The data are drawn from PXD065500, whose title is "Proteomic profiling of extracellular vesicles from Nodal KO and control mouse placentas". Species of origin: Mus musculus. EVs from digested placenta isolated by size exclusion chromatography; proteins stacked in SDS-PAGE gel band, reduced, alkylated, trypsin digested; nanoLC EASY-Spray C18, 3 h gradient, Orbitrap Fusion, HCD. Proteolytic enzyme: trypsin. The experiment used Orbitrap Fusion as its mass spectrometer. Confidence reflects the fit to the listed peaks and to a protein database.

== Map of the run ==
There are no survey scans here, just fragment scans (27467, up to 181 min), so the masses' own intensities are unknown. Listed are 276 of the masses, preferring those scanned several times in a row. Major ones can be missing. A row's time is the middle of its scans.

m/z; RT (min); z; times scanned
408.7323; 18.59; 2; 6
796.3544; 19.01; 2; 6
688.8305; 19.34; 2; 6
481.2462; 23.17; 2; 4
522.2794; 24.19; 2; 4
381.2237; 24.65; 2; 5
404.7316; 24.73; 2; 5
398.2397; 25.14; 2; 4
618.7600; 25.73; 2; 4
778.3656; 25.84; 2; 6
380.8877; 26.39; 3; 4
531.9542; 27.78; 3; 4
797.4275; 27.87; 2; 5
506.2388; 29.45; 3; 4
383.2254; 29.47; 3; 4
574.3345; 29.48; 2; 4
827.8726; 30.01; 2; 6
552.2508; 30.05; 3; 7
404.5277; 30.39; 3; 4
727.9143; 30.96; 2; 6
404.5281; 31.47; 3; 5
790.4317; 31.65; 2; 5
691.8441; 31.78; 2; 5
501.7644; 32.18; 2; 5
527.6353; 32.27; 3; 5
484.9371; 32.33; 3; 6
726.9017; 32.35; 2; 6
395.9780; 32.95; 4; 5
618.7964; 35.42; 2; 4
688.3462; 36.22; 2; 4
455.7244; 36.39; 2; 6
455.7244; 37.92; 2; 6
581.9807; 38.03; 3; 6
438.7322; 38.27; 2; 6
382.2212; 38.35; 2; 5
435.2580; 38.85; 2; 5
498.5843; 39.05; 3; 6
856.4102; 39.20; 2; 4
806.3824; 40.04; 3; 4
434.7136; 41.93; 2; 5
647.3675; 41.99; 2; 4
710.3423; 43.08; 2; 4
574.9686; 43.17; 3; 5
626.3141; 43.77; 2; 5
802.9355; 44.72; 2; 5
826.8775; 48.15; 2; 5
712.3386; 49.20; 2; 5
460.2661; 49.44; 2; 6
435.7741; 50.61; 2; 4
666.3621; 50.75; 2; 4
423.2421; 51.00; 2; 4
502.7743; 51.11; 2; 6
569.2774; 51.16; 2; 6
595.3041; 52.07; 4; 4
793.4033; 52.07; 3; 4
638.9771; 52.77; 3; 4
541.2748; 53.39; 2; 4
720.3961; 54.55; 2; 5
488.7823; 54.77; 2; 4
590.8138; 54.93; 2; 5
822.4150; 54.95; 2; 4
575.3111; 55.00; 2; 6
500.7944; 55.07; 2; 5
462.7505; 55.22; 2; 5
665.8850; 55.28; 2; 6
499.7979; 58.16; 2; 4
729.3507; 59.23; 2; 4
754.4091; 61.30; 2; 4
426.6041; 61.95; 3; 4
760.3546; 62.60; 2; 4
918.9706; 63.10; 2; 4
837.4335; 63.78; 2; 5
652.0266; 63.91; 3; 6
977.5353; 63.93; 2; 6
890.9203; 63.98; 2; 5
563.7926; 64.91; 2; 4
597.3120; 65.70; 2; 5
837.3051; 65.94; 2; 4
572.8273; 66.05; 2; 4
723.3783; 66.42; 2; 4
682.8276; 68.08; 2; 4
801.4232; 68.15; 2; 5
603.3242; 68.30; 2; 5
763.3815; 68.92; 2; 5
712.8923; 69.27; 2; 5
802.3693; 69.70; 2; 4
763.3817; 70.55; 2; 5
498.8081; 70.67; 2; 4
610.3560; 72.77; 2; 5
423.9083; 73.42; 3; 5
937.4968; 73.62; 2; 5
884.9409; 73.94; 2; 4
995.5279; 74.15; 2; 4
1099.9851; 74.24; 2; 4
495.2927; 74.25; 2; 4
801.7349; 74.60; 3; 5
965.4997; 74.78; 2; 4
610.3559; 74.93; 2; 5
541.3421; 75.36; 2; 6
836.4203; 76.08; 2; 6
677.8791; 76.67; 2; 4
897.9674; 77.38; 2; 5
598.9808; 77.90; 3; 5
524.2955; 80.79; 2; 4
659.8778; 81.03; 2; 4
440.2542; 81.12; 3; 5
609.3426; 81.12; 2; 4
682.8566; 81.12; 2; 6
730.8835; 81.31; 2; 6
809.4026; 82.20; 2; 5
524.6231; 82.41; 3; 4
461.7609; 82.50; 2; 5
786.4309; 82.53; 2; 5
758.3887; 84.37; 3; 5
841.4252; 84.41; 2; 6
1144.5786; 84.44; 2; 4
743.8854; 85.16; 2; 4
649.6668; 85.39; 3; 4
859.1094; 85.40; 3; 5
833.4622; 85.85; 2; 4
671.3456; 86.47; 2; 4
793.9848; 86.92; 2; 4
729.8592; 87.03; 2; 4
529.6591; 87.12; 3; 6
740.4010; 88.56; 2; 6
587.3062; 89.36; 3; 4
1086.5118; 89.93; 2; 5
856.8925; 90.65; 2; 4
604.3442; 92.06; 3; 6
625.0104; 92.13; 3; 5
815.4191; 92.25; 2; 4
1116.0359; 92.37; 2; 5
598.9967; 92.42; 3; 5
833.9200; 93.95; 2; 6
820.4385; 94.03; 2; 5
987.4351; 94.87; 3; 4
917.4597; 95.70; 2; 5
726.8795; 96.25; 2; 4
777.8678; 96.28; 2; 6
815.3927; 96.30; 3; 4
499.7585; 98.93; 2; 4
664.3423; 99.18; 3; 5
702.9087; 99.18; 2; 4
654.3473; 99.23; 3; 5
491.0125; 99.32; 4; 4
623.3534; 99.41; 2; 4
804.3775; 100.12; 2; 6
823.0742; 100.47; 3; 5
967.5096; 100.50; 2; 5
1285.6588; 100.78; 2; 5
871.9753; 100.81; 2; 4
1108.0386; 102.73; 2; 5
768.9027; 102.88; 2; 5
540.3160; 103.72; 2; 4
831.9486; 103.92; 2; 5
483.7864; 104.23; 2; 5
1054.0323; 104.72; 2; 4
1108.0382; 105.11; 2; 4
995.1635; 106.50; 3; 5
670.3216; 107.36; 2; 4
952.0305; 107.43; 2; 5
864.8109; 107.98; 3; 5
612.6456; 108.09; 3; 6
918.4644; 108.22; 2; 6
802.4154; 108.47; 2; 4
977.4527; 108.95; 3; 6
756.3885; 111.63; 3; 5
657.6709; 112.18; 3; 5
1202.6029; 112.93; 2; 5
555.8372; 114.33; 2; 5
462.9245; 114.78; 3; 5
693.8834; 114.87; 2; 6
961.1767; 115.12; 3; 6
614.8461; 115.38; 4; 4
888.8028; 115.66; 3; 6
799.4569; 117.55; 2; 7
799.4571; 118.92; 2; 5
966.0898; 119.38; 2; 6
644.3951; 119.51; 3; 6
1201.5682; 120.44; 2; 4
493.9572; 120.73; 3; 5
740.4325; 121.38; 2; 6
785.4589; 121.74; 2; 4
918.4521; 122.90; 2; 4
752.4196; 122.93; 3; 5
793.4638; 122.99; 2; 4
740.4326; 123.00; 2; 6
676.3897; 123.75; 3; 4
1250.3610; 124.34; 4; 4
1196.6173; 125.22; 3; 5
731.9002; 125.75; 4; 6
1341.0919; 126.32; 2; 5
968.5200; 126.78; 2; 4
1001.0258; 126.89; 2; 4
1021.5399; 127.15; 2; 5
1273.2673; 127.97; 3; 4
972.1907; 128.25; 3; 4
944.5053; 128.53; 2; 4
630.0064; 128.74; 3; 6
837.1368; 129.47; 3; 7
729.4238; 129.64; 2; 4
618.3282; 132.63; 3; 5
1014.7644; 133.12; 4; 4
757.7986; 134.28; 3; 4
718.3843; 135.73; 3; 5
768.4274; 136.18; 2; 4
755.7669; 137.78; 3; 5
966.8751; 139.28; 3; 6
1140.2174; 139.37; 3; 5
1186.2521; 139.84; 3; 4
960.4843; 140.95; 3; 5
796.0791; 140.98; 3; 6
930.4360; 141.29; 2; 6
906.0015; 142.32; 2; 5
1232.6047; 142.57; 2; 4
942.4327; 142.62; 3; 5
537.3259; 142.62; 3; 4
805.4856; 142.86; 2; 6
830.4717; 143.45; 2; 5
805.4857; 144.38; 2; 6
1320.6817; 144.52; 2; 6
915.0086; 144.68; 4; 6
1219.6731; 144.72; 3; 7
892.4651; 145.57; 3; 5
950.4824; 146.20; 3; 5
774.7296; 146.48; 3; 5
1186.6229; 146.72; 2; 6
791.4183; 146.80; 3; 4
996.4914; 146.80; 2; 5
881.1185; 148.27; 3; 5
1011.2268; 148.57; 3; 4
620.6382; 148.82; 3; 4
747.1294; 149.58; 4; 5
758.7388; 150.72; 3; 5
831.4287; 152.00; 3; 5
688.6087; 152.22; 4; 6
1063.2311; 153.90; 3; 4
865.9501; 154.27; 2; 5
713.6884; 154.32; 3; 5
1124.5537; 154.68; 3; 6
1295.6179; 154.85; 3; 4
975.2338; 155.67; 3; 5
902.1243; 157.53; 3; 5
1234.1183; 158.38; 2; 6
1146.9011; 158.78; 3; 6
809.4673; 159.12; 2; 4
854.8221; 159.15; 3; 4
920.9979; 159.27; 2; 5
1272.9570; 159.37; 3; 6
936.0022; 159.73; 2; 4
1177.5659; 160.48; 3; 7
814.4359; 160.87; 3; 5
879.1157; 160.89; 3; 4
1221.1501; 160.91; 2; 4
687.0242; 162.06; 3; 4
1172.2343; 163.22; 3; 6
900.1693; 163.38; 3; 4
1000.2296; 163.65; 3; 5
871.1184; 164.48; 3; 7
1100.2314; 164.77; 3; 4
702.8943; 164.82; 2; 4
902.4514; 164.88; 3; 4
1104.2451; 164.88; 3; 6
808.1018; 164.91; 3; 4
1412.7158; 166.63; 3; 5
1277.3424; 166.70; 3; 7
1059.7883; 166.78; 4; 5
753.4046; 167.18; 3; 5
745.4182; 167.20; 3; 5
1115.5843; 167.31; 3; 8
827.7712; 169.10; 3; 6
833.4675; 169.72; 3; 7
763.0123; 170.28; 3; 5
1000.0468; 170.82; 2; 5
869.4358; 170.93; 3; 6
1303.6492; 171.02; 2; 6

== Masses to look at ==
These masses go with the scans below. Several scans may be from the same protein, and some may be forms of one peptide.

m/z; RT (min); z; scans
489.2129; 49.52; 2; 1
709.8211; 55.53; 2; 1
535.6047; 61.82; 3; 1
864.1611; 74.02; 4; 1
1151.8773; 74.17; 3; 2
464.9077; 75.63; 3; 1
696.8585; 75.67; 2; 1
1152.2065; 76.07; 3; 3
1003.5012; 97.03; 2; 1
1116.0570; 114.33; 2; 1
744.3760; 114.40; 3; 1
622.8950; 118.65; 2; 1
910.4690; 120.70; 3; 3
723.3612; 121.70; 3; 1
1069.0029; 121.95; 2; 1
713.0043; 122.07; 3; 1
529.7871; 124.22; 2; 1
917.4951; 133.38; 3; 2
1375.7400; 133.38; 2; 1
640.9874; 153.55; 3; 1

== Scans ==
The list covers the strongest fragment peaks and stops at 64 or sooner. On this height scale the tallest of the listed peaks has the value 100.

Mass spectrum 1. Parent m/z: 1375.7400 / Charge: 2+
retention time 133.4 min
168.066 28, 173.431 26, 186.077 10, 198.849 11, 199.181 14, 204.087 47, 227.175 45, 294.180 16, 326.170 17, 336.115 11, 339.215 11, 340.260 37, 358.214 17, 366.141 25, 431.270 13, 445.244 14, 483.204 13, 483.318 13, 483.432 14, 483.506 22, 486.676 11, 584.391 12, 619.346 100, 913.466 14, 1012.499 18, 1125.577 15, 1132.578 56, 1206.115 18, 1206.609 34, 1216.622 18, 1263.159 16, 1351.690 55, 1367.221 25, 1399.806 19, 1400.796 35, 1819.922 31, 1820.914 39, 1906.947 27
ID: LLLFPFLSPQKDPEIYTEPEVFK, probability 99%
Source protein: Prostacyclin synthase (Ptgis, O35074)
Assigned peaks: [(619.346, "y5"), (1132.578, "y19++"), (1351.690, "y11"), (227.175, "b2"), (1820.914, "y15 isotope"), (340.260, "b3"), (1206.609, "y20++ isotope"), (1819.922, "y15"), (1906.947, "y16"), (1367.221, "prec-NH3++"), (1399.806, "b12"), (1206.115, "y20++"), (1012.499, "y8"), (358.214, "internal LFP"), (326.170, "internal PEV"), (294.180, "y2"), (1125.577, "y9"), (445.244, "internal PFLS"), (199.181, "a2")]

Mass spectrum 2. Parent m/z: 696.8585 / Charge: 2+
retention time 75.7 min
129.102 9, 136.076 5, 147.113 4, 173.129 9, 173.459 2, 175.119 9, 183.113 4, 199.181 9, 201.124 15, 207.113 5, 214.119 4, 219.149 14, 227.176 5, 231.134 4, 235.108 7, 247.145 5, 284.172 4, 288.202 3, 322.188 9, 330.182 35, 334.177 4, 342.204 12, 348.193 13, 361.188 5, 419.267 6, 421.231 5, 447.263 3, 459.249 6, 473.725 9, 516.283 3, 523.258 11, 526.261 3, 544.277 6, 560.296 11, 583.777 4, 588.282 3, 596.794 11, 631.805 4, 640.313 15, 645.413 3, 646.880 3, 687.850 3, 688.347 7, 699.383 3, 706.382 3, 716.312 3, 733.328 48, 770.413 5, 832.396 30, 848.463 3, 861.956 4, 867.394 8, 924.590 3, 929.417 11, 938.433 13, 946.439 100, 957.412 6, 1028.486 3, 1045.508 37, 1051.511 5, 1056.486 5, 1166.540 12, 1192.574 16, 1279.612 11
ID: ILDIAC[+58.0055]WVHHK, probability 90%
Source protein: Cathepsin D (Ctsd, P18242)
Assigned peaks: [(640.313, "y10++"), (938.433, "y7"), (342.204, "b3"), (1166.540, "y9"), (1279.612, "y10"), (199.181, "a2"), (129.102, "y1-H2O"), (867.394, "y6"), (688.347, "prec-NH3++"), (227.176, "b2"), (421.231, "y3"), (1051.511, "y8"), (631.805, "y10-NH3++"), (583.777, "y9++"), (147.113, "y1"), (284.172, "y2"), (526.261, "y8++"), (706.382, "y5"), (687.850, "prec-H2O++")]

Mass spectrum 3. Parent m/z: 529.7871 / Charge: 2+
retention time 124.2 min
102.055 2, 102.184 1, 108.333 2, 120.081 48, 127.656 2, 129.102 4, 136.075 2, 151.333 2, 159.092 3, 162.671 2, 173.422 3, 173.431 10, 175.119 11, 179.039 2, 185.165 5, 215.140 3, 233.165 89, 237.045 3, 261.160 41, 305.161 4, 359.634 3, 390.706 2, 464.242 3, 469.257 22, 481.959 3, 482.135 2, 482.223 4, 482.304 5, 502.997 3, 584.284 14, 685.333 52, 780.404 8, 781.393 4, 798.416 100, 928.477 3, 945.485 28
ID: LFLTDFFR, probability 99%
Source protein: Bifunctional heparan sulfate N-deacetylase/N-sulfotransferase 2 (Ndst2, P52850)
Assigned peaks: [(798.416, "y6"), (233.165, "a2"), (685.333, "y5"), (120.081, "imm F"), (261.160, "b2"), (945.485, "y7"), (469.257, "y3"), (584.284, "y4"), (175.119, "y1"), (780.404, "y6-H2O"), (781.393, "y6-NH3"), (305.161, "y2-NH3"), (464.242, "y7-H2O++"), (215.140, "internal LT"), (390.706, "y6-H2O++")]

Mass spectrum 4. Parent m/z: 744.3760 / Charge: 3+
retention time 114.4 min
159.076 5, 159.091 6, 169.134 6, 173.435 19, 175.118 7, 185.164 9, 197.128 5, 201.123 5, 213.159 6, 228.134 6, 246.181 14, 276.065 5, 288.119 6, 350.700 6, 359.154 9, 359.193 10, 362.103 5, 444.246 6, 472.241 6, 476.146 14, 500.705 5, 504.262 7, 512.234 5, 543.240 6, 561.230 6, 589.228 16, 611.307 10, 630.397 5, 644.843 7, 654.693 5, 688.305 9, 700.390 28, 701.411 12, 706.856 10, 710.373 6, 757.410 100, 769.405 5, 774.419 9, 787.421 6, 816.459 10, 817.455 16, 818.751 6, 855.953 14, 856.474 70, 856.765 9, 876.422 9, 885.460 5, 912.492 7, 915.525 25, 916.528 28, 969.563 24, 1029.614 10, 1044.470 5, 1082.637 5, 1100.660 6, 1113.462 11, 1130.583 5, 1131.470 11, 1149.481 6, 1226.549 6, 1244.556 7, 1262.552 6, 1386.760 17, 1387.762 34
ID: GGC[+58.0055]EAIVDTGTSLLVGPVEEVK, probability 90%
Source protein: Cathepsin D (Ctsd, P18242)
Assigned peaks: [(757.410, "y7"), (856.474, "y8"), (700.390, "y6"), (969.563, "y9"), (589.228, "b6"), (246.181, "y2"), (476.146, "b5"), (1131.470, "b12-H2O"), (359.193, "internal GTSL"), (185.164, "internal IV-CO"), (688.305, "b7"), (1244.556, "b13-H2O"), (504.262, "y4"), (1262.552, "b13"), (350.700, "y6++"), (169.134, "internal PV-CO"), (1149.481, "b12"), (213.159, "internal IV"), (561.230, "a6"), (201.123, "internal SL"), (159.076, "internal TG"), (362.103, "internal C[+58.0055]EA"), (1082.637, "y10"), (197.128, "internal PV"), (276.065, "b3")]

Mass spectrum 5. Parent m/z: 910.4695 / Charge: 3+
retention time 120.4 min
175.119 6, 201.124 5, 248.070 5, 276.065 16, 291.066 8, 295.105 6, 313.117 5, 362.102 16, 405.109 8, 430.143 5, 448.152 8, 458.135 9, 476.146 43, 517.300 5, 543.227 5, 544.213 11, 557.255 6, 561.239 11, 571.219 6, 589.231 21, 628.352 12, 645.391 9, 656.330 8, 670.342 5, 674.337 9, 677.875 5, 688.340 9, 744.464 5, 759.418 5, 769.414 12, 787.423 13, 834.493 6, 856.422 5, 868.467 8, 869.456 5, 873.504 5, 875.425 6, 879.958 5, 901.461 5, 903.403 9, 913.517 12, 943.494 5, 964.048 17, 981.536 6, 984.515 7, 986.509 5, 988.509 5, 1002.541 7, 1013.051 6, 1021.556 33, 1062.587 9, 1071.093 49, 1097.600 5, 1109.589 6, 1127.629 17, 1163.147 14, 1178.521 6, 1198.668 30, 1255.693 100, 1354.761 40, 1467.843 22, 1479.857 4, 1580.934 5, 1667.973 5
Compared with scan 4, the neutral mass is about 498.28 Da heavier. Recurring here: that scan's b3, b5 and b6. Shifted by that mass: scan 4's y2 to 744.464 (y6 here), y4 to 1002.541 (y8 here), y6 to 1198.668 (y10 here), y7 to 1255.693 (y11 here), y8 to 1354.761 (y12 here).
ID: GGC[+58.0055]EAIVDTGTSLLVGPVEEVKELQK, probability 90%
Source protein: Cathepsin D (Ctsd, P18242)
Assigned peaks: [(1255.693, "y11"), (1071.093, "y20++"), (476.146, "b5"), (1354.761, "y12"), (1021.556, "y19++"), (1198.668, "y10"), (1467.843, "y13"), (589.231, "b6"), (1127.629, "y21++"), (964.048, "y18++"), (362.102, "internal C[+58.0055]EA"), (276.065, "b3"), (1163.147, "y22++"), (628.352, "y11++"), (913.517, "y17++"), (561.239, "a6"), (1062.587, "y20-NH3++"), (458.135, "b5-H2O"), (645.391, "y5"), (448.152, "a5"), (405.109, "b4"), (291.066, "internal C[+58.0055]E"), (1002.541, "y8"), (1013.051, "y19-NH3++"), (834.493, "y15++"), (571.219, "b6-H2O"), (1580.934, "y14"), (873.504, "y7"), (1667.973, "y15"), (677.875, "y12++"), (517.300, "y4"), (744.464, "y6"), (201.124, "internal SL"), (248.070, "a3")]

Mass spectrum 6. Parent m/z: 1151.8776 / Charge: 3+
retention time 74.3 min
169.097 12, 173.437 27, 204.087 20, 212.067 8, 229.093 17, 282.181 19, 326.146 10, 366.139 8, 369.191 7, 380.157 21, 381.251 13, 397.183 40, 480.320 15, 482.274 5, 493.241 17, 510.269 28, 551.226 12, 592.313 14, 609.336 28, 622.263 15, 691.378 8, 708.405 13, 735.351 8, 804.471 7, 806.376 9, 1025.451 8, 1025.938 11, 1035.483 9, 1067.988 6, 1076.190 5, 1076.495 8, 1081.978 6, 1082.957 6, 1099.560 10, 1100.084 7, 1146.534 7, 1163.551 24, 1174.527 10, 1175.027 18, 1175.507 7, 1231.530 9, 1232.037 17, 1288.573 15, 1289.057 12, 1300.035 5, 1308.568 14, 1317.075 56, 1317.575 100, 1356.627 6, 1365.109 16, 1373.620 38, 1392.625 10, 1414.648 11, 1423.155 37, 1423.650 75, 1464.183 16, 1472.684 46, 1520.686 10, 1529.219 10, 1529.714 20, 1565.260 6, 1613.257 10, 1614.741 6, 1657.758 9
ID: NNPAIVVIGNNGQINYDHQNDGATQALASC[+58.0055]QR, probability 90%
Source protein: Protein ERGIC-53 (Lman1, Q9D0F3)
Assigned peaks: [(1317.575, "y24++ isotope"), (1423.650, "y26++ isotope"), (1317.075, "y24++"), (1472.684, "y27++"), (397.183, "b4"), (1373.620, "y25++"), (1423.155, "y26++"), (510.269, "b5"), (609.336, "b6"), (1163.551, "y11"), (380.157, "b4-NH3"), (1529.714, "y28++ isotope"), (282.181, "internal PAI"), (229.093, "b2"), (1232.037, "y22++ isotope"), (493.241, "b5-NH3"), (1464.183, "y27-NH3++"), (1365.109, "y25-NH3++"), (480.320, "internal PAIVV"), (622.263, "y5"), (1288.573, "y23++"), (1308.568, "y24-NH3++"), (592.313, "b6-NH3"), (708.405, "b7"), (381.251, "internal PAIV"), (551.226, "y4"), (1289.057, "y23++ isotope"), (169.097, "internal PA"), (1414.648, "y26-NH3++"), (1025.938, "y18++ isotope"), (1613.257, "y30++"), (326.146, "b3"), (1529.219, "y28++"), (1520.686, "y14"), (1392.625, "y13"), (1657.758, "y15"), (1035.483, "y9"), (806.376, "y7"), (1231.530, "y22++"), (735.351, "y6"), (212.067, "b2-NH3"), (691.378, "b7-NH3"), (1025.451, "y18++"), (1146.534, "y11-NH3"), (369.191, "a4"), (804.471, "b8-NH3"), (1081.978, "y19++"), (482.274, "a5")]

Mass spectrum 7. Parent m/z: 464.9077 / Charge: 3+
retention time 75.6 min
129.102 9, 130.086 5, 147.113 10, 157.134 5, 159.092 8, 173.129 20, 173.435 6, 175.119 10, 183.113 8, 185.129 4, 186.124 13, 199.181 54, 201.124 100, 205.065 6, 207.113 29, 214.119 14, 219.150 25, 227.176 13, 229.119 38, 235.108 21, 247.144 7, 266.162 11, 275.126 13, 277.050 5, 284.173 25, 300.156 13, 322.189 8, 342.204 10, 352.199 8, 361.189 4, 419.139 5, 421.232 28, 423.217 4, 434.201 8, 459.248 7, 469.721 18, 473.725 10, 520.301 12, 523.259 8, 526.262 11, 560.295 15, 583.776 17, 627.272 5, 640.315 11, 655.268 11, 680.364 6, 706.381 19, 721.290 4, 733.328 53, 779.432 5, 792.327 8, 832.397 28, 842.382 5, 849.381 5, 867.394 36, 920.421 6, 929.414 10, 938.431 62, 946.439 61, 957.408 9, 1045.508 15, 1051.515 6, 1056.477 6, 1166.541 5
The same neutral mass as scan 2, in a different charge state and at about the same time. The peaks in common include that scan's y5, y6, y7, y8, y8++, y9, y9++ and y10++.
ID: ILDIAC[+58.0055]WVHHK, probability 90%
Source protein: Cathepsin D (Ctsd, P18242)
Assigned peaks: [(938.431, "y7"), (199.181, "a2"), (867.394, "y6"), (421.232, "y3"), (284.173, "y2"), (706.381, "y5"), (469.721, "y7++"), (583.776, "y9++"), (300.156, "internal DIA"), (227.176, "b2"), (520.301, "y4"), (526.262, "y8++"), (640.315, "y10++"), (266.162, "y2-H2O"), (342.204, "b3"), (147.113, "y1"), (129.102, "y1-H2O"), (159.092, "imm W"), (434.201, "y6++"), (1051.515, "y8"), (1166.541, "y9"), (130.086, "y1-NH3"), (419.139, "internal AC[+58.0055]W"), (423.217, "internal WVH")]

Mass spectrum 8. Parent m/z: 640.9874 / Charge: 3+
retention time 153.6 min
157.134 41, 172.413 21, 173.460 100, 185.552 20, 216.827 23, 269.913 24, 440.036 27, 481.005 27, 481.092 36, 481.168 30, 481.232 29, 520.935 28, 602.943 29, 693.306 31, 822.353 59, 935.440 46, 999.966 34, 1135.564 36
ID: AIVDC[+58.0055]IISIIEENSESK, probability 90%
Source protein: Coatomer subunit gamma-1 (Copg1, Q9QZE5)
Assigned peaks: [(822.353, "y7"), (935.440, "y8"), (157.134, "a2"), (1135.564, "y10"), (693.306, "y6")]

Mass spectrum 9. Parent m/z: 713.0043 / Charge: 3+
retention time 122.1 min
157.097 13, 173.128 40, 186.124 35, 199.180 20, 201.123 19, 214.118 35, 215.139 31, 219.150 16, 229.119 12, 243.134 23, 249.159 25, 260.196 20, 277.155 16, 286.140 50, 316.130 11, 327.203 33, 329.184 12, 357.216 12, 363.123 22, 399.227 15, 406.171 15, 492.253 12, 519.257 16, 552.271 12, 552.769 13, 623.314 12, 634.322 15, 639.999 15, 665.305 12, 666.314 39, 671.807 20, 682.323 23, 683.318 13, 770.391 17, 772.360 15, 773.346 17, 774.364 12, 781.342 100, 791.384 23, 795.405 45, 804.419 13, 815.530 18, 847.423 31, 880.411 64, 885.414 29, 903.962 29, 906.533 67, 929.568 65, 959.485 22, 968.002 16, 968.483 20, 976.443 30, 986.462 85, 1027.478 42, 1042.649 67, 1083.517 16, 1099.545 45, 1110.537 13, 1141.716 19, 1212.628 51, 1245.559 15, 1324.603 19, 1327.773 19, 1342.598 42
ID: IYFGSNIPSMFVDSSC[+58.0055]ALK, probability 90%
Source protein: Erlin-1 (Erlin1, Q91X78)
Assigned peaks: [(781.342, "y7"), (880.411, "y8"), (795.405, "b7"), (1027.478, "y9"), (1342.598, "y12"), (666.314, "y6"), (249.159, "a2"), (682.323, "b6"), (260.196, "y2"), (671.807, "y12++"), (1324.603, "y12-H2O"), (277.155, "b2"), (1245.559, "y11"), (406.171, "internal FGSN"), (1110.537, "b10"), (683.318, "b6 isotope"), (492.253, "y4"), (316.130, "internal PSM")]

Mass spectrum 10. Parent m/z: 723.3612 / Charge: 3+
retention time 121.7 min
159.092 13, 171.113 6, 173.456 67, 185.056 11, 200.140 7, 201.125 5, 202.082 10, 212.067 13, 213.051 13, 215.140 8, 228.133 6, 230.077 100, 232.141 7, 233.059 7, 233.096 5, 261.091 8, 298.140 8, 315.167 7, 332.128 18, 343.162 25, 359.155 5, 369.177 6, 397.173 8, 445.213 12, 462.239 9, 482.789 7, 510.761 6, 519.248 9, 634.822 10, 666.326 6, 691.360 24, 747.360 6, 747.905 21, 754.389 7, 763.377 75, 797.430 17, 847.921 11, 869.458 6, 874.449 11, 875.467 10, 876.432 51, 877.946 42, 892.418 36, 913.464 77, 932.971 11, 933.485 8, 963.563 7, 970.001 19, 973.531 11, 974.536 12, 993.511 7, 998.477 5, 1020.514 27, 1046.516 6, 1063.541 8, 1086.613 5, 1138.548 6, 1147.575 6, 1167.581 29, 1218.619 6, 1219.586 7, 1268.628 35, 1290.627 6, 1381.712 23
ID: DNIAC[+58.0055]VILTFKEPFGTEGR, probability 90%
Source protein: Glucose-6-phosphate 1-dehydrogenase X (G6pdx, Q00612)
Assigned peaks: [(230.077, "b2"), (913.464, "y16++"), (763.377, "y7"), (877.946, "y15++"), (892.418, "y8"), (1268.628, "y11"), (1167.581, "y10"), (1020.514, "y9"), (343.162, "b3"), (691.360, "y12++"), (1381.712, "y12"), (747.905, "y13++"), (970.001, "y17++"), (332.128, "internal AC[+58.0055]V"), (797.430, "y14++"), (213.051, "b2-NH3"), (212.067, "b2-H2O"), (445.213, "internal IAC[+58.0055]V"), (634.822, "y11++"), (202.082, "a2"), (519.248, "y5"), (215.140, "internal LT"), (261.091, "internal C[+58.0055]V"), (397.173, "b4-NH3"), (233.059, "internal AC[+58.0055]"), (232.141, "y2"), (315.167, "a3"), (200.140, "internal NI-CO"), (666.326, "y6"), (228.133, "internal NI"), (510.761, "y9++"), (233.096, "internal C[+58.0055]V-CO")]

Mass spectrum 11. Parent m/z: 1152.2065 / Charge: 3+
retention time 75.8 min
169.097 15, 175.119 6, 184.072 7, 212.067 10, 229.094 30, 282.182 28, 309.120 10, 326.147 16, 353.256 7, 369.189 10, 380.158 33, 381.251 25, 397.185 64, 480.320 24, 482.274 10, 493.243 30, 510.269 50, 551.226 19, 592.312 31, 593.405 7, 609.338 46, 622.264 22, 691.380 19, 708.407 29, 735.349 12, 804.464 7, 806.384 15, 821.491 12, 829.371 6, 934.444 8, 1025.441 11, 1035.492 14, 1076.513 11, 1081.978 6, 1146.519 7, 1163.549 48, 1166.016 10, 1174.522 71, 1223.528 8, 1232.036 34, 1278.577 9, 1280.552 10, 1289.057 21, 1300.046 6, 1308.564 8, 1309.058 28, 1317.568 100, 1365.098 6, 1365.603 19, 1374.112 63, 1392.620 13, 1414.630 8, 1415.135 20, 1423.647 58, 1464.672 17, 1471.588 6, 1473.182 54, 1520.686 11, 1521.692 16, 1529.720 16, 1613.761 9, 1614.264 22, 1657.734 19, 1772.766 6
Against scan 6, the neutral mass is about 0.99 Da heavier. Recurring here: scan 6's y7, y9, y11, y13, y14, y15, y18++ and y19++. Moved by the same mass, divided by the ion's charge: that scan's y22++ to 1232.036, y23++ to 1289.057, y24++ to 1317.568, y25++ to 1374.112, y26++ to 1423.647.
ID: NNPAIVVIGNN[+0.9840]GQINYDHQNDGATQALASC[+58.0055]QR, probability 90%
Source protein: Protein ERGIC-53 (Lman1, Q9D0F3)
Assigned peaks: [(1317.568, "y24++"), (1174.522, "y21++"), (397.185, "b4"), (1374.112, "y25++"), (1423.647, "y26++"), (1473.182, "y27++"), (510.269, "b5"), (1163.549, "y11"), (609.338, "b6"), (1232.036, "y22++"), (380.158, "b4-NH3"), (592.312, "b6-NH3"), (229.094, "b2"), (493.243, "b5-NH3"), (708.407, "b7"), (282.182, "internal PAI"), (1309.058, "y24-NH3++"), (381.251, "internal PAIV"), (480.320, "internal PAIVV"), (1614.264, "y30++ isotope"), (622.264, "y5"), (1289.057, "y23++"), (1415.135, "y26-NH3++"), (1657.734, "y15"), (551.226, "y4"), (1365.603, "y25-NH3++"), (691.380, "b7-NH3"), (1464.672, "y27-NH3++"), (326.147, "b3"), (1521.692, "y14 isotope"), (1529.720, "y28++"), (806.384, "y7"), (169.097, "internal PA"), (1035.492, "y9"), (1392.620, "y13"), (735.349, "y6"), (821.491, "b8"), (1520.686, "y14"), (1025.441, "y18++"), (1280.552, "y23-NH3++"), (482.274, "a5"), (369.189, "a4"), (212.067, "b2-NH3"), (309.120, "b3-NH3"), (1278.577, "y12"), (1613.761, "y30++"), (934.444, "y8"), (1223.528, "y22-NH3++"), (1414.630, "y26-H2O++"), (1308.564, "y24-H2O++"), (804.464, "b8-NH3"), (593.405, "internal PAIVVI"), (1081.978, "y19++"), (829.371, "y15++"), (1772.766, "y16"), (1365.098, "y25-H2O++"), (175.119, "y1")]

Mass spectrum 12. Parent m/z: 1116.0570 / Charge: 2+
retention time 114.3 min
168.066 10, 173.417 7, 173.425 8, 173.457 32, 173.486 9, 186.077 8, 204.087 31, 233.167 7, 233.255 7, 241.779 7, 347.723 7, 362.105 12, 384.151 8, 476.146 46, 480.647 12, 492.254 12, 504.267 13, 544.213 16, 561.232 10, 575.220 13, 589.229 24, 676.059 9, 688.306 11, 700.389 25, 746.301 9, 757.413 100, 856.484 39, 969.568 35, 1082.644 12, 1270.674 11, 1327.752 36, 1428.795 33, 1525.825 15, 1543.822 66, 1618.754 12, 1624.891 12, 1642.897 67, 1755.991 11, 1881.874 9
Same neutral mass as scan 4, at another charge and at about the same time. The peaks in common include that scan's b6, b7, y4, y6, y7, y8, y9 and y10.
ID: GGC[+58.0055]EAIVDTGTSLLVGPVEEVK, probability 90%
Source protein: Cathepsin D (Ctsd, P18242)
Assigned peaks: [(757.413, "y7"), (1642.897, "y16"), (1543.822, "y15"), (476.146, "b5"), (856.484, "y8"), (1327.752, "y13"), (969.568, "y9"), (1428.795, "y14"), (700.389, "y6"), (589.229, "b6"), (1525.825, "y15-H2O"), (504.267, "y4"), (362.105, "internal C[+58.0055]EA"), (1624.891, "y16-H2O"), (1082.644, "y10"), (688.306, "b7"), (1755.991, "y17"), (561.232, "a6")]

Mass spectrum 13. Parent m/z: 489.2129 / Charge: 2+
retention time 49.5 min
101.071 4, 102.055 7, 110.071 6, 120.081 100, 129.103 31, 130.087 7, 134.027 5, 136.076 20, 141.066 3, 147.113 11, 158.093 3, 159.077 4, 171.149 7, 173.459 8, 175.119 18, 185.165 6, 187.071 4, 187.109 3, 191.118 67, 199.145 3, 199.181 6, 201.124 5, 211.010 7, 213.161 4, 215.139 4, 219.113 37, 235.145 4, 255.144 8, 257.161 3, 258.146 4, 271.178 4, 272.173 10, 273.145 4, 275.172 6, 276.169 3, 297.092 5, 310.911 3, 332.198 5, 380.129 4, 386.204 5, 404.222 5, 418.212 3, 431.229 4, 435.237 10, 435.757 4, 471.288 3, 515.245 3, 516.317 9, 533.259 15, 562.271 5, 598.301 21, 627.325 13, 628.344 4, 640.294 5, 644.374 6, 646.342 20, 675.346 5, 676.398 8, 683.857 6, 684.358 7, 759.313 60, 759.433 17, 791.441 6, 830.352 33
ID: FAC[+58.0055]YYPR, probability 90%
Source protein: Complement C4-B (C4b, P01029)
Assigned peaks: [(120.081, "imm F"), (191.118, "a2"), (759.313, "y5"), (219.113, "b2"), (830.352, "y6"), (598.301, "y4"), (136.076, "imm Y"), (175.119, "y1"), (272.173, "y2"), (435.237, "y3"), (255.144, "y2-NH3"), (380.129, "b3"), (418.212, "y3-NH3"), (158.093, "y1-NH3")]

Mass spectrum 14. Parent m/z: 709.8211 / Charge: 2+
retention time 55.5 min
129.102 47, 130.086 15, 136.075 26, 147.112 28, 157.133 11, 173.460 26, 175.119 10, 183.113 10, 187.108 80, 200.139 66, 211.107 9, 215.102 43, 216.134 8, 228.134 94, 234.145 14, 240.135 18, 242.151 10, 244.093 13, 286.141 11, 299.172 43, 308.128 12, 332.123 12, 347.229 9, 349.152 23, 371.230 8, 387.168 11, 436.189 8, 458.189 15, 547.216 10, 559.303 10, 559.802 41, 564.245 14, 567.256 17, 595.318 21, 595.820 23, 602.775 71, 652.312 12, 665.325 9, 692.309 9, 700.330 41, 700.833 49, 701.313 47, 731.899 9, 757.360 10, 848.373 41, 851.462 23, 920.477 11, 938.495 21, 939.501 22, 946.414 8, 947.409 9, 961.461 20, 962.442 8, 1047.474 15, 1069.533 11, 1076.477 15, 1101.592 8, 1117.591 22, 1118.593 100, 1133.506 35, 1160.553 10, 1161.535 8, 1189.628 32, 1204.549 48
ID: DVAGDIFHQQC[+58.0055]K, probability 90%
Source protein: Glucose-6-phosphate 1-dehydrogenase X (G6pdx, Q00612)
Assigned peaks: [(228.134, "internal VAG"), (187.108, "a2"), (602.775, "y10++"), (1204.549, "y10"), (129.102, "y1-H2O"), (701.313, "y5"), (215.102, "b2"), (848.373, "y6"), (700.330, "b7-H2O"), (1133.506, "y9"), (147.112, "y1"), (961.461, "y7"), (567.256, "y9++"), (130.086, "y1-NH3"), (1076.477, "y8"), (458.189, "b5"), (564.245, "y4"), (244.093, "internal AGD"), (652.312, "y11++"), (308.128, "y2"), (286.141, "b3"), (547.216, "y4-NH3"), (436.189, "y3")]

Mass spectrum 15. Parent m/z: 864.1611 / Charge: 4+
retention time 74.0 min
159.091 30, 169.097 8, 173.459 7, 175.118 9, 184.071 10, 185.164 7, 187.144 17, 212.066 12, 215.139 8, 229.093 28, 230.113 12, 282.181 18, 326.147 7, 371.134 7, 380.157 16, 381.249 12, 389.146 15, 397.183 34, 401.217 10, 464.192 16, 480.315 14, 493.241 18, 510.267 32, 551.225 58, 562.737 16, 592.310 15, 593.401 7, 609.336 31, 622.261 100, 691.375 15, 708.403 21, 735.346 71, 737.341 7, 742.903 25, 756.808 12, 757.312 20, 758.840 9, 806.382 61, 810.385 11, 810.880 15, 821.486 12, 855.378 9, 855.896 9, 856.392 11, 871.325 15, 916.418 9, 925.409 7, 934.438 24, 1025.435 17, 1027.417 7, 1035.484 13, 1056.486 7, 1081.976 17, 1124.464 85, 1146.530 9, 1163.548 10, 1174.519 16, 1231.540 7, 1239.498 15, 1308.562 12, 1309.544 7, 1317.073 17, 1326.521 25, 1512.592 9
The same neutral mass as scan 6, in a different charge state and at about the same time. The peaks in common include scan 6's y6, y7, y9, y11, y18++, y19++, y22++ and y24++.
ID: NNPAIVVIGNNGQINYDHQNDGATQALASC[+58.0055]QR, probability 90%
Source protein: Protein ERGIC-53 (Lman1, Q9D0F3)
Assigned peaks: [(622.261, "y5"), (735.346, "y6"), (806.382, "y7"), (551.225, "y4"), (397.183, "b4"), (510.267, "b5"), (609.336, "b6"), (229.093, "b2"), (934.438, "y8"), (708.403, "b7"), (493.241, "b5-NH3"), (282.181, "internal PAI"), (1025.435, "y18++"), (1081.976, "y19++"), (1317.073, "y24++"), (380.157, "b4-NH3"), (464.192, "y3"), (592.310, "b6-NH3"), (691.375, "b7-NH3"), (480.315, "internal PAIVV"), (1035.484, "y9"), (1308.562, "y24-NH3++"), (821.486, "b8"), (212.066, "b2-NH3"), (381.249, "internal PAIV"), (230.113, "internal TQ"), (1163.548, "y11"), (175.118, "y1"), (1146.530, "y11-NH3"), (169.097, "internal PA"), (1231.540, "y22++"), (593.401, "internal PAIVVI"), (326.147, "b3")]

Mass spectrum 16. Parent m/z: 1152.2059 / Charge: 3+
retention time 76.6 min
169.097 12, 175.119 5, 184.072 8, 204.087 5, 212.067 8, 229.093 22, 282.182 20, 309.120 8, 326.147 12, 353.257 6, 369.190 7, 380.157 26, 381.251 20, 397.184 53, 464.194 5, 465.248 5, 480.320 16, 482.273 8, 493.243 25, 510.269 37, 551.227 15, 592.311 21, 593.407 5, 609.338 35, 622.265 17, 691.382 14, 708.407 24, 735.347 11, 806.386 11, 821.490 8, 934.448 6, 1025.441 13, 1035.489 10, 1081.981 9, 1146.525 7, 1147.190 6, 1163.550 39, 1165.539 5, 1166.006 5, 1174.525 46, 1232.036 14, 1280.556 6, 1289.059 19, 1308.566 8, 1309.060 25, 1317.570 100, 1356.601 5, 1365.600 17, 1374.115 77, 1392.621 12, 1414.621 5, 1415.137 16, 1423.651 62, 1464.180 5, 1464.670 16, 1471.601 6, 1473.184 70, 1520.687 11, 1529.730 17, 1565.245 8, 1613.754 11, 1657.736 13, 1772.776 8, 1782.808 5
Same precursor as scan 11. The peaks in common include that scan's y22++, y23++, y24++, y25++, y26++, y27++, y28++ and y30++.
ID: NNPAIVVIGNN[+0.9840]GQINYDHQNDGATQALASC[+58.0055]QR, probability 90%
Source protein: Protein ERGIC-53 (Lman1, Q9D0F3)
Assigned peaks: [(1317.570, "y24++"), (1374.115, "y25++"), (1473.184, "y27++"), (1423.651, "y26++"), (397.184, "b4"), (1174.525, "y21++"), (1163.550, "y11"), (510.269, "b5"), (609.338, "b6"), (380.157, "b4-NH3"), (493.243, "b5-NH3"), (1309.060, "y24-NH3++"), (708.407, "b7"), (229.093, "b2"), (592.311, "b6-NH3"), (381.251, "internal PAIV"), (282.182, "internal PAI"), (1289.059, "y23++"), (1365.600, "y25-NH3++"), (1529.730, "y28++"), (622.265, "y5"), (1464.670, "y27-NH3++"), (1415.137, "y26-NH3++"), (480.320, "internal PAIVV"), (551.227, "y4"), (691.382, "b7-NH3"), (1232.036, "y22++"), (1657.736, "y15"), (1025.441, "y18++"), (326.147, "b3"), (1392.621, "y13"), (169.097, "internal PA"), (1520.687, "y14"), (806.386, "y7"), (1613.754, "y30++"), (735.347, "y6"), (1035.489, "y9"), (1081.981, "y19++"), (1772.776, "y16"), (1308.566, "y24-H2O++"), (1565.245, "y29++"), (309.120, "b3-NH3"), (212.067, "b2-NH3"), (482.273, "a5"), (821.490, "b8"), (369.190, "a4"), (934.448, "y8"), (1280.556, "y23-NH3++"), (593.407, "internal PAIVVI"), (1464.180, "y27-H2O++"), (464.194, "y3"), (175.119, "y1")]

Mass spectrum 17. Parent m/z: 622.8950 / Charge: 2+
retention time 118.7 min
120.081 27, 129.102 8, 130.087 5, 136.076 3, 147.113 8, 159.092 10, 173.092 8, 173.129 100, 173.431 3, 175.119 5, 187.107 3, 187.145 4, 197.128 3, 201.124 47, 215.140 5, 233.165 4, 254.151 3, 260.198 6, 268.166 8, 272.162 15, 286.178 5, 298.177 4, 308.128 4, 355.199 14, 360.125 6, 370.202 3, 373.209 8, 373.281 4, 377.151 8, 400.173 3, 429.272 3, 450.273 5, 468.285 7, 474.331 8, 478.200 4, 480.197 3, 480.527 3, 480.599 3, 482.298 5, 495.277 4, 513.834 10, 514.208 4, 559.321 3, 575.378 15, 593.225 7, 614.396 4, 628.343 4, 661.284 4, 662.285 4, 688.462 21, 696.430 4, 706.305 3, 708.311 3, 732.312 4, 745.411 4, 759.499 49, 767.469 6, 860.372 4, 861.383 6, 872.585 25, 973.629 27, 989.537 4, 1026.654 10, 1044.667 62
ID: SIATLAITTLLK, probability 99%
Source protein: Coatomer subunit gamma-1 (Copg1, Q9QZE5) (or a close relative)
Assigned peaks: [(173.129, "a2"), (1044.667, "y10"), (759.499, "y7"), (201.124, "b2"), (973.629, "y9"), (872.585, "y8"), (688.462, "y6"), (575.378, "y5"), (272.162, "b3"), (355.199, "b4-H2O"), (1026.654, "y10-H2O"), (513.834, "y10-H2O++"), (173.092, "internal AT"), (147.113, "y1"), (474.331, "y4"), (129.102, "y1-H2O"), (268.166, "internal IAT-H2O"), (373.209, "b4"), (468.285, "b5-H2O"), (260.198, "y2"), (215.140, "internal TL"), (130.087, "y1-NH3"), (286.178, "internal IAT"), (373.281, "y3"), (187.145, "internal TL-CO"), (197.128, "internal TL-H2O"), (254.151, "b3-H2O"), (429.272, "internal ITTL")]

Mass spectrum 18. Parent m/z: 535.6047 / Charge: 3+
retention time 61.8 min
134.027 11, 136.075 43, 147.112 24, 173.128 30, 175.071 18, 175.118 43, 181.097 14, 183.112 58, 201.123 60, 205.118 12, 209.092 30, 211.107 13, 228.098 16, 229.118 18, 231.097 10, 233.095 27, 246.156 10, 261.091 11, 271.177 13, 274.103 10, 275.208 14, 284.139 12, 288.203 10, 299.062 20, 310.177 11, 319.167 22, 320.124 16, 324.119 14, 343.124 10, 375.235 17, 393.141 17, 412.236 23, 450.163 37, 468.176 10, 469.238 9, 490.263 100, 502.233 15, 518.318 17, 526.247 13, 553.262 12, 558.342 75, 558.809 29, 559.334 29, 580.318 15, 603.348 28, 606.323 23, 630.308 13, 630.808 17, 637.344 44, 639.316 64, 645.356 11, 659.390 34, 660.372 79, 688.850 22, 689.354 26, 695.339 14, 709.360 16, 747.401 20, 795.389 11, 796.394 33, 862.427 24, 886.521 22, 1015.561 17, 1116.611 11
ID: EVVC[+58.0055]TENLTPWKK, probability 90%
Source protein: GPI-anchor transamidase component PIGT (Pigt, Q8BXQ2)
Assigned peaks: [(558.342, "y4"), (639.316, "y10++"), (201.123, "a2"), (659.390, "y5"), (558.809, "y9++"), (689.354, "y11++ isotope"), (147.112, "y1"), (412.236, "internal PWK"), (886.521, "y7"), (688.850, "y11++"), (229.118, "b2"), (1015.561, "y8"), (630.808, "y10-NH3++"), (275.208, "y2"), (630.308, "y10-H2O++"), (211.107, "b2-H2O"), (1116.611, "y9"), (310.177, "b3-H2O")]

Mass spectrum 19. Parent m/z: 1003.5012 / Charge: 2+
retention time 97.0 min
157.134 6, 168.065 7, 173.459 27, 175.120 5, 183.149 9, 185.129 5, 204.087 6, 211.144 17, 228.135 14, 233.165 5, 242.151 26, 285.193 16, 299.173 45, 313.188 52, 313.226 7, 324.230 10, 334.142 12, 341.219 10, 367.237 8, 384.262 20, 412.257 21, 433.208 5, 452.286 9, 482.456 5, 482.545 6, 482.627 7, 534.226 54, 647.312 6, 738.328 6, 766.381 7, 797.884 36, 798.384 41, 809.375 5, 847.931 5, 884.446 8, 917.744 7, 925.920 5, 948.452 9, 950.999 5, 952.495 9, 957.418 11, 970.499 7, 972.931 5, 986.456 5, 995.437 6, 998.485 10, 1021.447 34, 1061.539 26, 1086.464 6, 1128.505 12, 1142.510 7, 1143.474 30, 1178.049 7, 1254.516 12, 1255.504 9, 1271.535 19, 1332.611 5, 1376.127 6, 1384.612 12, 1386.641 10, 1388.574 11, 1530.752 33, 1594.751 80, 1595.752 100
ID: AIGAVPLIQGEYM[+15.9949]IPC[+58.0055]EK, probability 90%
Source protein: Cathepsin D (Ctsd, P18242)
Assigned peaks: [(1595.752, "y13 isotope"), (1594.751, "y13"), (534.226, "y4"), (313.188, "b4"), (299.173, "internal IQG"), (798.384, "y13++ isotope"), (797.884, "y13++"), (1530.752, "y13-CH4SO"), (1143.474, "y9"), (242.151, "b3"), (412.257, "b5"), (384.262, "a5"), (1271.535, "y10"), (285.193, "a4"), (228.135, "internal GAV"), (1384.612, "y11"), (1254.516, "y10-NH3"), (957.418, "y7"), (341.219, "internal IGAV"), (324.230, "internal PLI"), (1255.504, "y10-NH3 isotope"), (452.286, "internal PLIQ"), (157.134, "a2"), (1086.464, "y8"), (647.312, "y5"), (185.129, "b2")]

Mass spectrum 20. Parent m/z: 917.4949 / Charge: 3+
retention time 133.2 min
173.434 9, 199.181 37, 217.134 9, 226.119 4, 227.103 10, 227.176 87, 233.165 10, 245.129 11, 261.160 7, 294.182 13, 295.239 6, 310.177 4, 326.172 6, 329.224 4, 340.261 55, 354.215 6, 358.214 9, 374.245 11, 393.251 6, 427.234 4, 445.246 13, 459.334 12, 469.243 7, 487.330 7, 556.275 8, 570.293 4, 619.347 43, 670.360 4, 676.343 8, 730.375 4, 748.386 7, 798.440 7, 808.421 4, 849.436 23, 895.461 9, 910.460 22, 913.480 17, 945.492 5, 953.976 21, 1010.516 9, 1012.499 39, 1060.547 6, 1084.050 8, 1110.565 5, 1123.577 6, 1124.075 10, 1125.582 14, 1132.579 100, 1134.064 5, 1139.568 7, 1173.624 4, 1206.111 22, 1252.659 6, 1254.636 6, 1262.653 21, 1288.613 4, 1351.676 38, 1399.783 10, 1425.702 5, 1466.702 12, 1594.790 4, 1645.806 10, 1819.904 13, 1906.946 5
The same neutral mass as scan 1, at another charge and at about the same time. Shared peaks include scan 1's y5, y8, y9, y11, y15, y16, y19++ and y20++.
ID: LLLFPFLSPQKDPEIYTEPEVFK, probability 99%
Source protein: Prostacyclin synthase (Ptgis, O35074)
Assigned peaks: [(1132.579, "y19++"), (227.176, "b2"), (340.261, "b3"), (619.347, "y5"), (1012.499, "y8"), (1351.676, "y11"), (199.181, "a2"), (849.436, "y7"), (1206.111, "y20++"), (910.460, "y15++"), (1262.653, "y21++"), (953.976, "y16++"), (1125.582, "y9"), (1819.904, "y15"), (445.246, "internal PFLS"), (294.182, "y2"), (459.334, "a4"), (1466.702, "y12"), (374.245, "internal LLF"), (245.129, "internal FP"), (1399.783, "b12"), (233.165, "internal LF-CO"), (227.103, "internal PE"), (1124.075, "y19-NH3++"), (358.214, "internal LFP"), (217.134, "internal FP-CO"), (1010.516, "y17++"), (676.343, "y11++"), (1084.050, "y18++"), (261.160, "internal LF"), (748.386, "y6"), (487.330, "b4"), (469.243, "internal PQKD"), (393.251, "y3"), (326.172, "internal PEV"), (354.215, "internal PQK"), (1123.577, "y19-H2O++"), (1254.636, "y10"), (1906.946, "y16"), (1594.790, "y13"), (310.177, "y5++"), (730.375, "y6-H2O"), (226.119, "internal PQ"), (670.360, "internal PFLSPQ")]

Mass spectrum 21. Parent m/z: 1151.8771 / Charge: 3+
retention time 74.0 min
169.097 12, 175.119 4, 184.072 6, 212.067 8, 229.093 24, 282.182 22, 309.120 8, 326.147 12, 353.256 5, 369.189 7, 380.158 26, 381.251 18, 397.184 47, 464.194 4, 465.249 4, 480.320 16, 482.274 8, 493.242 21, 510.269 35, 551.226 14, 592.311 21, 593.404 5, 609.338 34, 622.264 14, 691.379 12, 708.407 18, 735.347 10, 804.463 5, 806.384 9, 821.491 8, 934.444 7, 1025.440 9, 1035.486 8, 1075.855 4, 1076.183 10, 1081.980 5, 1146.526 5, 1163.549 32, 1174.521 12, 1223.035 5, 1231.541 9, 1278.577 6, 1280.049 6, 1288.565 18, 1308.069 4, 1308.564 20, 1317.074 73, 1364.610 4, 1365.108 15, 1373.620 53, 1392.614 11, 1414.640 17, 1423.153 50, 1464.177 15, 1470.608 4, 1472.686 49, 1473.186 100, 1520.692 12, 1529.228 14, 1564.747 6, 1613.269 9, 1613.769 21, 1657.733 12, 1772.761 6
The same precursor as scan 6 and at about the same time. The peaks in common include scan 6's y22++, y23++, y24++, y25++, y26++, y27++, y28++ and y30++.
ID: NNPAIVVIGNNGQINYDHQNDGATQALASC[+58.0055]QR, probability 90%
Source protein: Protein ERGIC-53 (Lman1, Q9D0F3)
Assigned peaks: [(1473.186, "y27++ isotope"), (1317.074, "y24++"), (1373.620, "y25++"), (1423.153, "y26++"), (1472.686, "y27++"), (397.184, "b4"), (510.269, "b5"), (609.338, "b6"), (1163.549, "y11"), (380.158, "b4-NH3"), (229.093, "b2"), (282.182, "internal PAI"), (493.242, "b5-NH3"), (592.311, "b6-NH3"), (1613.769, "y30++ isotope"), (1308.564, "y24-NH3++"), (708.407, "b7"), (1288.565, "y23++"), (381.251, "internal PAIV"), (1414.640, "y26-NH3++"), (480.320, "internal PAIVV"), (1464.177, "y27-NH3++"), (1365.108, "y25-NH3++"), (622.264, "y5"), (551.226, "y4"), (1529.228, "y28++"), (691.379, "b7-NH3"), (326.147, "b3"), (1657.733, "y15"), (169.097, "internal PA"), (1520.692, "y14"), (1392.614, "y13"), (1076.183, "y30+++ isotope"), (735.347, "y6"), (1231.541, "y22++"), (1613.269, "y30++"), (806.384, "y7"), (1025.440, "y18++"), (482.274, "a5"), (821.491, "b8"), (309.120, "b3-NH3"), (1035.486, "y9"), (212.067, "b2-NH3"), (369.189, "a4"), (934.444, "y8"), (1772.761, "y16"), (1280.049, "y23-NH3++"), (1564.747, "y29++"), (1278.577, "y12"), (593.404, "internal PAIVVI"), (804.463, "b8-NH3"), (1146.526, "y11-NH3"), (1223.035, "y22-NH3++"), (1081.980, "y19++"), (464.194, "y3"), (175.119, "y1"), (1308.069, "y24-H2O++"), (1364.610, "y25-H2O++"), (1075.855, "y30+++")]

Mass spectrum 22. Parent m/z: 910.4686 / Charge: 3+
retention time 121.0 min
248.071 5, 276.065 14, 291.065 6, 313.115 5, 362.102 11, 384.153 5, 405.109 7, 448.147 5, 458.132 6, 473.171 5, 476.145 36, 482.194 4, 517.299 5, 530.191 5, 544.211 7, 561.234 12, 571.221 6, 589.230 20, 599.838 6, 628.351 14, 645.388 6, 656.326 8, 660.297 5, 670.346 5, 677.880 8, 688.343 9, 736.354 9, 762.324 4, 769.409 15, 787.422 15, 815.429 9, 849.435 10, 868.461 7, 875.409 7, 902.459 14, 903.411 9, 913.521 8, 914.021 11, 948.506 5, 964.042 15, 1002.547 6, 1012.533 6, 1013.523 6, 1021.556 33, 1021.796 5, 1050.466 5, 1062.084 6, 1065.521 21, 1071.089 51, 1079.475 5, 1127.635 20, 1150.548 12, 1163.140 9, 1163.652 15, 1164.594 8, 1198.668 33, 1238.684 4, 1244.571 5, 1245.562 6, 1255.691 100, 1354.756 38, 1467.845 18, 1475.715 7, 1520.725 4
The same precursor as scan 5. The peaks in common include scan 5's y12++, y13, y17++, y18++, y19++, y20++, y21++ and y22++.
ID: GGC[+58.0055]EAIVDTGTSLLVGPVEEVKELQK, probability 90%
Source protein: Cathepsin D (Ctsd, P18242)
Assigned peaks: [(1255.691, "y11"), (1071.089, "y20++"), (1354.756, "y12"), (476.145, "b5"), (1021.556, "y19++"), (1198.668, "y10"), (589.230, "b6"), (1127.635, "y21++"), (1467.845, "y13"), (964.042, "y18++"), (1163.652, "y22++ isotope"), (628.351, "y11++"), (276.065, "b3"), (561.234, "a6"), (362.102, "internal C[+58.0055]EA"), (914.021, "y17++ isotope"), (1163.140, "y22++"), (677.880, "y12++"), (913.521, "y17++"), (405.109, "b4"), (291.065, "internal C[+58.0055]E"), (599.838, "y10++"), (645.388, "y5"), (571.221, "b6-H2O"), (1062.084, "y20-H2O++"), (458.132, "b5-H2O"), (1002.547, "y8"), (448.147, "a5"), (517.299, "y4"), (248.071, "a3")]

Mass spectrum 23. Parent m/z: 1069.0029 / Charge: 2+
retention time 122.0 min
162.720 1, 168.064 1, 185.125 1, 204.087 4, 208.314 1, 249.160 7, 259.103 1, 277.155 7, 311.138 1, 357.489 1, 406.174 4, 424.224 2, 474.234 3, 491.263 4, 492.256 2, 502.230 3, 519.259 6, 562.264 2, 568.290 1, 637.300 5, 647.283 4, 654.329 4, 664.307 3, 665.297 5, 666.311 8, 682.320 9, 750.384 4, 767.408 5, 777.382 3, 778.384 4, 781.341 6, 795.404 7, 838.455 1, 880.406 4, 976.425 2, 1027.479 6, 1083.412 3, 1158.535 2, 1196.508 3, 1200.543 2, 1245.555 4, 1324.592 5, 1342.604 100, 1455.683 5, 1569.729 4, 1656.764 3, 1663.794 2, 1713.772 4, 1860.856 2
The same neutral mass as scan 9, in a different charge state and at about the same time. The peaks in common include scan 9's b6, b7, y6, y7, y8, y9, y11 and y12.
ID: IYFGSNIPSMFVDSSC[+58.0055]ALK, probability 90%
Source protein: Erlin-1 (Erlin1, Q91X78)
Assigned peaks: [(1342.604, "y12"), (682.320, "b6"), (666.311, "y6"), (277.155, "b2"), (249.160, "a2"), (795.404, "b7"), (1027.479, "y9"), (781.341, "y7"), (1455.683, "y13"), (767.408, "a7"), (665.297, "b6-NH3"), (1324.592, "y12-H2O"), (1569.729, "y14"), (880.406, "y8"), (1713.772, "y16"), (1245.555, "y11"), (778.384, "b7-NH3"), (406.174, "internal FGSN"), (654.329, "a6"), (664.307, "b6-H2O"), (1656.764, "y15"), (474.234, "y4-H2O"), (424.224, "b3"), (1860.856, "y17"), (562.264, "internal PSMFV"), (311.138, "internal YF"), (259.103, "internal GSN"), (185.125, "internal AL")]

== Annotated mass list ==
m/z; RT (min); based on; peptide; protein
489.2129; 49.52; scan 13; FAC[+58.0055]YYPR; C4b
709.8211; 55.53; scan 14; DVAGDIFHQQC[+58.0055]K; G6pdx
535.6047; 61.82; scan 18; EVVC[+58.0055]TENLTPWKK; Pigt
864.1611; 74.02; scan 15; NNPAIVVIGNNGQINYDHQNDGATQALASC[+58.0055]QR; Lman1
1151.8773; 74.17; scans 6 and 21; NNPAIVVIGNNGQINYDHQNDGATQALASC[+58.0055]QR; Lman1
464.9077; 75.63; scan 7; ILDIAC[+58.0055]WVHHK; Ctsd
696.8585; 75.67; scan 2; ILDIAC[+58.0055]WVHHK; Ctsd
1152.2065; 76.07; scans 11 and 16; NNPAIVVIGNN[+0.9840]GQINYDHQNDGATQALASC[+58.0055]QR; Lman1
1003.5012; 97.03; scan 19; AIGAVPLIQGEYM[+15.9949]IPC[+58.0055]EK; Ctsd
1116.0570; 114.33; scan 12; GGC[+58.0055]EAIVDTGTSLLVGPVEEVK; Ctsd
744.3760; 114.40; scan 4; GGC[+58.0055]EAIVDTGTSLLVGPVEEVK; Ctsd
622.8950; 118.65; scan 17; SIATLAITTLLK; Copg1 (or a close relative)
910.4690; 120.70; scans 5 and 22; GGC[+58.0055]EAIVDTGTSLLVGPVEEVKELQK; Ctsd
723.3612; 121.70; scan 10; DNIAC[+58.0055]VILTFKEPFGTEGR; G6pdx
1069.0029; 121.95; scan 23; IYFGSNIPSMFVDSSC[+58.0055]ALK; Erlin1
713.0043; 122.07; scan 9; IYFGSNIPSMFVDSSC[+58.0055]ALK; Erlin1
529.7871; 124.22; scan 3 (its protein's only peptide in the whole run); LFLTDFFR; Ndst2 (rests on one peptide)
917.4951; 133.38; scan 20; LLLFPFLSPQKDPEIYTEPEVFK; Ptgis
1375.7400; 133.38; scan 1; LLLFPFLSPQKDPEIYTEPEVFK; Ptgis
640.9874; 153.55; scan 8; AIVDC[+58.0055]IISIIEENSESK; Copg1

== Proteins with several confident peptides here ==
- Scans 2, 4, 5, 7, 12, 19 and 22: 4 peptides of Cathepsin D (Ctsd, P18242). These scans cover residues 112-122 and 286-329 of its 410 residues.
- Scans 8 and 17: 2 peptides of Coatomer subunit gamma-1 (Copg1, Q9QZE5). These scans cover residues 339-350 and 416-432 of its 874 residues. 1 of the peptides could also come from a close relative.
- Scans 10 and 14: 2 peptides of Glucose-6-phosphate 1-dehydrogenase X (G6pdx, Q00612). These scans cover residues 228-246 and 375-386 of its 515 residues.